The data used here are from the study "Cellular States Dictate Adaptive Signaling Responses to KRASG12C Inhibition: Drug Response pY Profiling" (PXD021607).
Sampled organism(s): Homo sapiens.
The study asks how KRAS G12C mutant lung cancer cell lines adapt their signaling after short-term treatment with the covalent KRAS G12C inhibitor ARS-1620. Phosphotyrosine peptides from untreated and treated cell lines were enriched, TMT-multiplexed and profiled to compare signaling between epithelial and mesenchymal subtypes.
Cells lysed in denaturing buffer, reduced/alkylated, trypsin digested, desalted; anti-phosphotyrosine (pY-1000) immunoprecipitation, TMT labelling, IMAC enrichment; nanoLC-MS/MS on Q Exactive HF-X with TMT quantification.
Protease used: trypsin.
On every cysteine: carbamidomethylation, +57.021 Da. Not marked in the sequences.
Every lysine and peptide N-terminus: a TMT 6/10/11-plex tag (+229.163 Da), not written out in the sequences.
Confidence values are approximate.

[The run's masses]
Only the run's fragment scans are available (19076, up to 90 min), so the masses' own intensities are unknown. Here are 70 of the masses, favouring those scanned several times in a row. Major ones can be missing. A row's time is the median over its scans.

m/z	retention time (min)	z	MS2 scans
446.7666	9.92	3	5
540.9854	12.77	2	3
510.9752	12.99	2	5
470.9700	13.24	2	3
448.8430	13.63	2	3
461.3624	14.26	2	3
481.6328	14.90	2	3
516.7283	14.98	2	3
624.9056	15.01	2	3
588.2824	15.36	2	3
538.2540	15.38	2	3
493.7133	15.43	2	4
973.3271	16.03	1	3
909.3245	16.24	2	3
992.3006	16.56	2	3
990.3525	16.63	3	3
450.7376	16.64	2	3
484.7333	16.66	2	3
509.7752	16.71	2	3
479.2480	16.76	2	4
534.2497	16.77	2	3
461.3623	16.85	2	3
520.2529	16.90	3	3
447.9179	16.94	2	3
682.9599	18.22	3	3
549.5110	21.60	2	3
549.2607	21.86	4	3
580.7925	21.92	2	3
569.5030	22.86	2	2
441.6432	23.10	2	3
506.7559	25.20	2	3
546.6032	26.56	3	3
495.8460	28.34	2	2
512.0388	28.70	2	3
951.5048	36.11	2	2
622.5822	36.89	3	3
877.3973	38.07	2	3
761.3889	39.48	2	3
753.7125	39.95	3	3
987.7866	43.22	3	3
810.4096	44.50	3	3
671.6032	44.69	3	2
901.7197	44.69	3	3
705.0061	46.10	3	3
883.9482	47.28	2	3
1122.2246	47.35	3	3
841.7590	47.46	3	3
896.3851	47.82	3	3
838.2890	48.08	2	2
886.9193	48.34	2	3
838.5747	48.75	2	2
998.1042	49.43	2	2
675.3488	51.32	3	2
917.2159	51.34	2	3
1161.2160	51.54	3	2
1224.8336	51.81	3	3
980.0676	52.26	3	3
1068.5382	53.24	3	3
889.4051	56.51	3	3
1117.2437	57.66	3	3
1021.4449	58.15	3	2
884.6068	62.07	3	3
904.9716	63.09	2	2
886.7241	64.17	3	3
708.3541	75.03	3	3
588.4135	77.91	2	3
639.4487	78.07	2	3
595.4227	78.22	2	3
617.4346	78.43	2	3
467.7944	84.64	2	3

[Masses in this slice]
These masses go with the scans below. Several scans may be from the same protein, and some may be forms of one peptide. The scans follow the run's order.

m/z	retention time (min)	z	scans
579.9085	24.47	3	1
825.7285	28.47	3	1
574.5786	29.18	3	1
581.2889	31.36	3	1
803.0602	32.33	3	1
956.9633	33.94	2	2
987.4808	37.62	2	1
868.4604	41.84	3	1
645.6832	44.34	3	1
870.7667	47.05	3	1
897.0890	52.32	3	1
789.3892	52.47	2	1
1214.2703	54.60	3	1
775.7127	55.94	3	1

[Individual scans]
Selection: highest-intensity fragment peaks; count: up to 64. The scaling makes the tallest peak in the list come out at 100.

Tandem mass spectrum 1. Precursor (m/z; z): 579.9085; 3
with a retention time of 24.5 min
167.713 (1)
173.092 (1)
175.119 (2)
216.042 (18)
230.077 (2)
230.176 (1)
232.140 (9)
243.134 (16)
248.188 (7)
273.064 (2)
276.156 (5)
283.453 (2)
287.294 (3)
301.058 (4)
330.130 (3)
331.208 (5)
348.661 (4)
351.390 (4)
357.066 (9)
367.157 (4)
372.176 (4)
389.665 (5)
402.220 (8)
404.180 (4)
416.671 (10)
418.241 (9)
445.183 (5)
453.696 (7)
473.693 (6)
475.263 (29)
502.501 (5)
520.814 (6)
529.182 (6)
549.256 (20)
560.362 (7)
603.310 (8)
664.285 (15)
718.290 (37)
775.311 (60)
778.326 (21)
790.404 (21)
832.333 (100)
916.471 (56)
Interpretation: DGM[+15.9949]DNQGGY[+79.9663]GSVGR
Confidence: very strong
Protein: Heterogeneous nuclear ribonucleoprotein H3 (HNRNPH3, P31942)
Marked peaks: 175.119 -> y(1); 216.042 -> immonium Y(ph); 230.077 -> int(DN); 232.140 -> y(2); 273.064 -> int(GY[+79.9663]-CO); 301.058 -> int(GY[+79.9663]); 331.208 -> y(3); 402.220 -> b(2); 416.671 -> y(8)(2+); 418.241 -> y(4); 475.263 -> y(5); 549.256 -> b(3); 664.285 -> b(4); 718.290 -> y(6); 775.311 -> y(7); 778.326 -> b(5); 832.333 -> y(8)

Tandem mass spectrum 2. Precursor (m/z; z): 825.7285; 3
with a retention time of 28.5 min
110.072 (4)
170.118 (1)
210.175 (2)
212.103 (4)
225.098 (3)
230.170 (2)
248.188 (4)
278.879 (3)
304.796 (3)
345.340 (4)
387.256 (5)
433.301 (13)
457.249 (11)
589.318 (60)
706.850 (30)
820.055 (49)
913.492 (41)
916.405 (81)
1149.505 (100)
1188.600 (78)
Interpretation: GSSQPNLSTSHSEQEY[+79.9663]GK as its M+1 isotope
Confidence: strong
Protein: Epsin-2 (EPN2, O95208)
Marked peaks: 110.072 -> immonium H; 212.103 -> int(PN); 225.098 -> int(SH); 230.170 -> intact tag; 433.301 -> y(2); 589.318 -> b(4); 706.850 -> b(12)(2+); 913.492 -> b(7); 916.405 -> y(5)-NH3; 1149.505 -> y(7); 1188.600 -> b(10)

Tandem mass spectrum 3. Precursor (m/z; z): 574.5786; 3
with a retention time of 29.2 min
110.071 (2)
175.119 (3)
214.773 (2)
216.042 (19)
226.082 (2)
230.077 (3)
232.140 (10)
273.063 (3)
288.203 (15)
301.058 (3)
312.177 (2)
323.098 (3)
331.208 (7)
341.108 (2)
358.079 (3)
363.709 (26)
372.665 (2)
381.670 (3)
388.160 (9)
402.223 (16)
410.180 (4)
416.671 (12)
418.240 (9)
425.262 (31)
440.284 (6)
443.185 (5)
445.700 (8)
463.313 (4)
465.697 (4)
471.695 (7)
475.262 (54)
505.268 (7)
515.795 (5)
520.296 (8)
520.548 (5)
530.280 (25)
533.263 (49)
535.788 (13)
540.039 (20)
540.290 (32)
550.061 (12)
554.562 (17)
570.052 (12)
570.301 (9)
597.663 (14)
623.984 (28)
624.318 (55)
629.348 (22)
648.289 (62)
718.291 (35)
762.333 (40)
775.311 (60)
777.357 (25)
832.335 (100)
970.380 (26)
Against scan 1, the neutral mass is about 15.99 Da lighter. The peaks in common include that scan's y(2), y(3), y(4), y(5), y(6), y(7), y(8) and y(8)(2+). Shifted by that mass: that scan's b(3) to 533.263, b(4) to 648.289, b(5) to 762.333.
Interpretation: DGMDNQGGY[+79.9663]GSVGR
Confidence: very strong
Protein: Heterogeneous nuclear ribonucleoprotein H3 (HNRNPH3, P31942)
Marked peaks: 175.119 -> y(1); 216.042 -> immonium Y(ph); 230.077 -> int(DN); 232.140 -> y(2); 273.063 -> int(GY[+79.9663]-CO); 301.058 -> int(GY[+79.9663]); 331.208 -> y(3); 358.079 -> int(GGY[+79.9663]); 388.160 -> y(7)(2+); 402.223 -> b(2); 416.671 -> y(8)(2+); 418.240 -> y(4); 471.695 -> y(9)-H2O(2+); 475.262 -> y(5); 505.268 -> a(3); 533.263 -> b(3); 648.289 -> b(4); 718.291 -> y(6); 762.333 -> b(5); 775.311 -> y(7); 832.335 -> y(8)

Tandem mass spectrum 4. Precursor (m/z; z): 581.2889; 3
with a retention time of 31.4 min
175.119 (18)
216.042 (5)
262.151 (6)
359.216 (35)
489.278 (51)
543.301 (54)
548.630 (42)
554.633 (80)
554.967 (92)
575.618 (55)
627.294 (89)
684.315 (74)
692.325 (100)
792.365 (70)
Interpretation: EPSPVRY[+79.9663]DNLSR
Confidence: very strong
Protein: Palmitoyltransferase ZDHHC5 (ZDHHC5, Q9C0B5) (or a close relative)
Marked peaks: 175.119 -> y(1); 216.042 -> immonium Y(ph); 262.151 -> y(2); 359.216 -> b(1); 489.278 -> y(4); 543.301 -> b(3); 548.630 -> precursor-H3PO4(3+); 575.618 -> precursor-NH3(3+); 627.294 -> b(8)(2+); 684.315 -> b(9)(2+); 692.325 -> y(11)(2+)

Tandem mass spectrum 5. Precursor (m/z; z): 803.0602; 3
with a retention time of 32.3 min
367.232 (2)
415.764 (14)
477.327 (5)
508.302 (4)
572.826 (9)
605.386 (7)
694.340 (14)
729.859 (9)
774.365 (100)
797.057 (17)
Interpretation: GKADGGAEY[+79.9663]ATY[+79.9663]QTK
Confidence: strong
Competing matches: GKADGGAEY[+79.9663]AT[+79.9663]YQTK (very weak)
The doubt is over which residue is modified.
Protein: Isoform B of Membrane cofactor protein (CD46, P15529-2) (or a close relative)
Marked peaks (top candidate): 415.764 -> b(4)(2+); 477.327 -> y(2); 508.302 -> b(7)(2+); 572.826 -> b(8)(2+); 605.386 -> y(3); 694.340 -> b(9)(2+); 729.859 -> b(10)(2+); 797.057 -> precursor-H2O(3+)

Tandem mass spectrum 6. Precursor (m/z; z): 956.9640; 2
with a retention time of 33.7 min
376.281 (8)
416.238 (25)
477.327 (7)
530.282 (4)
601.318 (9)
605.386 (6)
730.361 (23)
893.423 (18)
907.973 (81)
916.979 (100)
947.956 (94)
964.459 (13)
Interpretation: ADGGAEYATY[+79.9663]QTK
Confidence: strong
Competing matches: ADGGAEYAT[+79.9663]YQTK (very weak)
The doubt is over which residue is modified.
Protein: Isoform B of Membrane cofactor protein (CD46, P15529-2) (or a close relative)
Marked peaks (top candidate): 376.281 -> y(1); 416.238 -> b(2); 477.327 -> y(2); 530.282 -> b(4); 601.318 -> b(5); 605.386 -> y(3); 730.361 -> b(6); 893.423 -> b(7); 907.973 -> precursor-H3PO4(2+); 947.956 -> precursor-H2O(2+); 964.459 -> b(8)

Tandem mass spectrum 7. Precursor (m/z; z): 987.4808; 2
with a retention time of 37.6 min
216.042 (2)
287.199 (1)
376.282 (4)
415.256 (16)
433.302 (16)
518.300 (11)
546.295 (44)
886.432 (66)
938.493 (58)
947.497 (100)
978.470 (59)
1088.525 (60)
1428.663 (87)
Interpretation: GQMPENPY[+79.9663]SEVGK
Confidence: strong
Protein: SH3 and multiple ankyrin repeat domains protein 2 (SHANK2, Q9UPX8)
Marked peaks: 216.042 -> immonium Y(ph); 287.199 -> b(1); 376.282 -> y(1); 415.256 -> b(2); 433.302 -> y(2); 518.300 -> a(3); 546.295 -> b(3); 886.432 -> b(6); 938.493 -> precursor-H3PO4(2+); 978.470 -> precursor-H2O(2+); 1088.525 -> y(7); 1428.663 -> y(10)

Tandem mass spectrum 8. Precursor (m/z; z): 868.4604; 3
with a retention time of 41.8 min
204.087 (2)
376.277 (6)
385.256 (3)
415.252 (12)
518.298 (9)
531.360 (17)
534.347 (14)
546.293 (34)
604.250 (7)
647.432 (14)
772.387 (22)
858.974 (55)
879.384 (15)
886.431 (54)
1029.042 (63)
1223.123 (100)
Interpretation: GQMPENPY[+79.9663]SEVGKIASK as its M+1 isotope
Confidence: very strong
Protein: SH3 and multiple ankyrin repeat domains protein 2 (SHANK2, Q9UPX8)
Marked peaks: 376.277 -> y(1); 415.252 -> b(2); 518.298 -> a(3); 531.360 -> y(6)(2+); 534.347 -> y(3); 546.293 -> b(3); 647.432 -> y(4); 772.387 -> b(5); 858.974 -> y(11)(2+); 886.431 -> b(6); 1029.042 -> y(14)(2+)

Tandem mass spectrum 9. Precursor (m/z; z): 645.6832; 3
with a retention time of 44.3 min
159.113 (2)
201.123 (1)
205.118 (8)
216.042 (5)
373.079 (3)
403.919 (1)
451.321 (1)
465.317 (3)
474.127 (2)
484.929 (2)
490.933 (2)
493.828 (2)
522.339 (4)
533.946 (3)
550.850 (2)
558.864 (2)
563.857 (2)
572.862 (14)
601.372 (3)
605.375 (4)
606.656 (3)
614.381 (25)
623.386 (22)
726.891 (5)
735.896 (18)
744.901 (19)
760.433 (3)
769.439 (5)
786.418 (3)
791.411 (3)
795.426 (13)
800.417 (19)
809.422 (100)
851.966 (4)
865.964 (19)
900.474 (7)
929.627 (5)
Interpretation: KVSGVGGTTY[+79.9663]EISV
Confidence: moderate
Competing matches: KVSGVGGT[+79.9663]TYEISV (very weak); KVSGVGGTT[+79.9663]YEISV (very weak)
The doubt is over which residue is modified.
Protein: Palmitoyltransferase ZDHHC5 (ZDHHC5, Q9C0B5) (or a close relative)
Marked peaks (top candidate): 201.123 -> int(IS); 205.118 -> y(2); 216.042 -> immonium Y(ph); 373.079 -> int(Y[+79.9663]E); 465.317 -> b(5)(2+); 474.127 -> int(TY[+79.9663]E); 493.828 -> b(6)(2+); 522.339 -> b(7)(2+); 563.857 -> b(8)-H2O(2+); 572.862 -> b(8)(2+); 614.381 -> b(9)-H2O(2+); 623.386 -> b(9)(2+); 735.896 -> b(10)-H2O(2+); 744.901 -> b(10)(2+); 800.417 -> b(11)-H2O(2+); 809.422 -> b(11)(2+); 865.964 -> b(12)(2+); 900.474 -> b(13)-H2O(2+); 929.627 -> b(5)

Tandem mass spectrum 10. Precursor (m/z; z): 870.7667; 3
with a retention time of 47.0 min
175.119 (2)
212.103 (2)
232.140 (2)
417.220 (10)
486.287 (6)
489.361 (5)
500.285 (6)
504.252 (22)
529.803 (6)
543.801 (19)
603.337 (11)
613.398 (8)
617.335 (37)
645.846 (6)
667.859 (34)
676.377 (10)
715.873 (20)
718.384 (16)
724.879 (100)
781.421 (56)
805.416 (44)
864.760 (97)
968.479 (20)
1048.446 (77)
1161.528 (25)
Interpretation: QRVPTGMSFTNIY[+79.9663]STLSGQGR as its M+1 isotope
Confidence: very strong
Protein: Kin of IRRE-like protein 3 (KIRREL3, Q8IZU9)
Marked peaks: 175.119 -> y(1); 232.140 -> y(2); 417.220 -> y(4); 500.285 -> b(7)(2+); 504.252 -> y(5); 543.801 -> b(8)(2+); 613.398 -> b(3); 617.335 -> y(6); 667.859 -> b(10)(2+); 715.873 -> b(11)-H2O(2+); 718.384 -> y(7); 724.879 -> b(11)(2+); 781.421 -> b(12)(2+); 805.416 -> y(8); 864.760 -> precursor-NH3(3+); 1048.446 -> y(9); 1161.528 -> y(10)

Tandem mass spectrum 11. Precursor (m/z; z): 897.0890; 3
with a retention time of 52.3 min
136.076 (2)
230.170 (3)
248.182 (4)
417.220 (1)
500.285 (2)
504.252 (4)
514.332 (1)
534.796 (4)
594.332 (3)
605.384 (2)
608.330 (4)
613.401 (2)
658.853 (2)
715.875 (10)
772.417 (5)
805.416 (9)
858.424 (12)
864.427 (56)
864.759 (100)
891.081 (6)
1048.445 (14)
Interpretation: QRVPTGMS[+79.9663]FTNIY[+79.9663]STLSGQGR
Confidence: strong
Competing matches: QRVPT[+79.9663]GMSFTNIY[+79.9663]STLSGQGR (very weak)
The doubt is over which residue is modified.
Protein: Kin of IRRE-like protein 3 (KIRREL3, Q8IZU9)
Marked peaks (top candidate): 136.076 -> immonium Y; 230.170 -> intact tag; 417.220 -> y(4); 500.285 -> b(7)(2+); 504.252 -> y(5); 514.332 -> b(2); 534.796 -> b(8)-H3PO4(2+); 608.330 -> b(9)-H3PO4(2+); 613.401 -> b(3); 658.853 -> b(10)-H3PO4(2+); 715.875 -> b(11)-H3PO4(2+); 772.417 -> b(12)-H3PO4(2+); 805.416 -> y(8); 864.427 -> precursor-H3PO4(3+); 864.759 -> precursor-H3PO4(3+) 13C; 891.081 -> precursor-H2O(3+); 1048.445 -> y(9)

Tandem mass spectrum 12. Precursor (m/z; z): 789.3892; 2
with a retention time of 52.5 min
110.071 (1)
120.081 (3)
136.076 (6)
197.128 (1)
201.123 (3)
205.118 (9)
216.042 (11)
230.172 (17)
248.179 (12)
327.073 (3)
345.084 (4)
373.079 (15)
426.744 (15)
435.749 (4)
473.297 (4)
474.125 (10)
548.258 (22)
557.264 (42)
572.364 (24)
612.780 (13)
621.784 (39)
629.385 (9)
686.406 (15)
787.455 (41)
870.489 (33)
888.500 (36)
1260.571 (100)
Interpretation: VSGVGGTTY[+79.9663]EISV
Confidence: very strong
Protein: Palmitoyltransferase ZDHHC5 (ZDHHC5, Q9C0B5) (or a close relative)
Marked peaks: 136.076 -> immonium Y; 201.123 -> int(IS); 205.118 -> y(2); 216.042 -> immonium Y(ph); 230.172 -> intact tag; 327.073 -> int(TY[+79.9663]-H2O); 345.084 -> int(TY[+79.9663]); 373.079 -> int(Y[+79.9663]E); 473.297 -> b(3); 572.364 -> b(4); 629.385 -> b(5); 686.406 -> b(6); 787.455 -> b(7); 870.489 -> b(8)-H2O; 888.500 -> b(8); 1260.571 -> b(10)

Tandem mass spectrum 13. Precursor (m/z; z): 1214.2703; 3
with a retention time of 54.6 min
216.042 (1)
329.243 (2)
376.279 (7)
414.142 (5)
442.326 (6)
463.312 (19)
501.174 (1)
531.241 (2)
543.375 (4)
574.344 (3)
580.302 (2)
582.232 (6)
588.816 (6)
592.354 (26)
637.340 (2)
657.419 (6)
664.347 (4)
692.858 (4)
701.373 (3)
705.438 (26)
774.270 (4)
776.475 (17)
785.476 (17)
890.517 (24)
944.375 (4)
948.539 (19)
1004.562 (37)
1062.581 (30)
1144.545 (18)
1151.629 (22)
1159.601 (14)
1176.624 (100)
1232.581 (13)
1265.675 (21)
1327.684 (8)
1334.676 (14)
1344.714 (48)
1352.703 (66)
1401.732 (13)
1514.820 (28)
Interpretation: VITNQYNNPAGLY[+79.9663]SSENISNFNNALESK as its M+1 isotope
Confidence: moderate
Competing matches: VITNQYNNPAGLYS[+79.9663]SENISNFNNALESK as its M+1 isotope (very weak); VITNQYNNPAGLYSS[+79.9663]ENISNFNNALESK as its M+1 isotope (very weak)
The doubt is over which residue is modified.
Protein: PDZ and LIM domain protein 1 (PDLIM1, O00151)
Marked peaks (top candidate): 216.042 -> immonium Y(ph); 329.243 -> b(1); 376.279 -> y(1); 414.142 -> int(GLY[+79.9663]); 442.326 -> b(2); 463.312 -> y(2); 501.174 -> int(GLY[+79.9663]S); 543.375 -> b(3); 574.344 -> y(3)-H2O; 582.232 -> int(PAGLY[+79.9663]); 592.354 -> y(3); 657.419 -> b(4); 705.438 -> y(4); 776.475 -> y(5); 785.476 -> b(5); 890.517 -> y(6); 948.539 -> b(6); 1004.562 -> y(7); 1062.581 -> b(7); 1151.629 -> y(8); 1159.601 -> b(8)-NH3; 1176.624 -> b(8); 1232.581 -> y(20)(2+); 1265.675 -> y(9); 1327.684 -> b(10)-NH3; 1344.714 -> b(10); 1352.703 -> y(10); 1401.732 -> b(11); 1514.820 -> b(12)

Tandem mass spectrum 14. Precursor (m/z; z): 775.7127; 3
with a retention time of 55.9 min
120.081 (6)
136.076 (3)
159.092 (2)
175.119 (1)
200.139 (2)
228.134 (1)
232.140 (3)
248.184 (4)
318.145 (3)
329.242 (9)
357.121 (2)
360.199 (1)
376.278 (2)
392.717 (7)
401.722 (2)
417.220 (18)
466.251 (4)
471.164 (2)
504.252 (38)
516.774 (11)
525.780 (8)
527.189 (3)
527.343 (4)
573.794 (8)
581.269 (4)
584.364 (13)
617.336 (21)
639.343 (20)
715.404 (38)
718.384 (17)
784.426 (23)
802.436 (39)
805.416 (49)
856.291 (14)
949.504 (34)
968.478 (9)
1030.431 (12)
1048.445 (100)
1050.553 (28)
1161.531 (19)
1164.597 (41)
Against scan 11, this peptide measures about 364.13 Da lighter. The peaks in common include that scan's y(4), y(5), y(8) and y(9).
Interpretation: VPTGMSFTNIY[+79.9663]STLSGQGR
Confidence: very strong
Protein: Kin of IRRE-like protein 3 (KIRREL3, Q8IZU9)
Marked peaks: 120.081 -> immonium F; 136.076 -> immonium Y; 175.119 -> y(1); 200.139 -> int(NI-CO); 228.134 -> int(NI); 232.140 -> y(2); 329.242 -> b(1); 357.121 -> int(IY[+79.9663]); 360.199 -> y(3); 417.220 -> y(4); 471.164 -> int(NIY[+79.9663]); 504.252 -> y(5); 527.343 -> b(3); 581.269 -> y(10)(2+); 584.364 -> b(4); 617.336 -> y(6); 715.404 -> b(5); 718.384 -> y(7); 784.426 -> b(6)-H2O; 802.436 -> b(6); 805.416 -> y(8); 949.504 -> b(7); 1030.431 -> y(9)-H2O; 1048.445 -> y(9); 1050.553 -> b(8); 1161.531 -> y(10); 1164.597 -> b(9)

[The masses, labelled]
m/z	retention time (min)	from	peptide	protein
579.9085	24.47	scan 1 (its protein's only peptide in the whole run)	DGM[+15.9949]DNQGGY[+79.9663]GSVGR	HNRNPH3 (rests on one peptide)
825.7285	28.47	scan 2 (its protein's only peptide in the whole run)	GSSQPNLSTSHSEQEY[+79.9663]GK as its M+1 isotope	EPN2 (rests on one peptide)
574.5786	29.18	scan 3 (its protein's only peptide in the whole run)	DGMDNQGGY[+79.9663]GSVGR	HNRNPH3 (rests on one peptide)
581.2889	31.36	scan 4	EPSPVRY[+79.9663]DNLSR	ZDHHC5 (or a close relative)
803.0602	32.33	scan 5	GKADGGAEY[+79.9663]ATY[+79.9663]QTK (site uncertain)	CD46 (or a close relative)
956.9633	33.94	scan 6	ADGGAEYATY[+79.9663]QTK (site uncertain)	CD46 (or a close relative)
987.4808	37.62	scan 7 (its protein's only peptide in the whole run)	GQMPENPY[+79.9663]SEVGK	SHANK2 (rests on one peptide)
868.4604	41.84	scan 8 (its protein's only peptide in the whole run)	GQMPENPY[+79.9663]SEVGKIASK as its M+1 isotope	SHANK2 (rests on one peptide)
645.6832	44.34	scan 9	KVSGVGGTTY[+79.9663]EISV (site uncertain)	ZDHHC5 (or a close relative)
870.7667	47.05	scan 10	QRVPTGMSFTNIY[+79.9663]STLSGQGR as its M+1 isotope	KIRREL3
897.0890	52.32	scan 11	QRVPTGMS[+79.9663]FTNIY[+79.9663]STLSGQGR (site uncertain)	KIRREL3
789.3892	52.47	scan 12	VSGVGGTTY[+79.9663]EISV	ZDHHC5 (or a close relative)
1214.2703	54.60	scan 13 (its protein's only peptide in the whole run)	VITNQYNNPAGLY[+79.9663]SSENISNFNNALESK as its M+1 isotope (site uncertain)	PDLIM1 (rests on one peptide)
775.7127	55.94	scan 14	VPTGMSFTNIY[+79.9663]STLSGQGR	KIRREL3

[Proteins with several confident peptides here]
- Scans 4, 9 and 12: 3 peptides of Palmitoyltransferase ZDHHC5 (ZDHHC5, Q9C0B5). These scans cover residues 527-538 and 702-715 of its 715 residues. Each could also come from a close relative.
- Scans 5 and 6: 2 peptides of Isoform B of Membrane cofactor protein (CD46, P15529-2). These scans cover residues 376-390 of its 399 residues. Each could also come from a close relative.
- Scans 7 and 8: 2 peptides of SH3 and multiple ankyrin repeat domains protein 2 (SHANK2, Q9UPX8). These scans cover residues 982-998 of its 1849 residues.
- Scans 10, 11 and 14: 2 peptides of Kin of IRRE-like protein 3 (KIRREL3, Q8IZU9). These scans cover residues 667-687 of its 778 residues.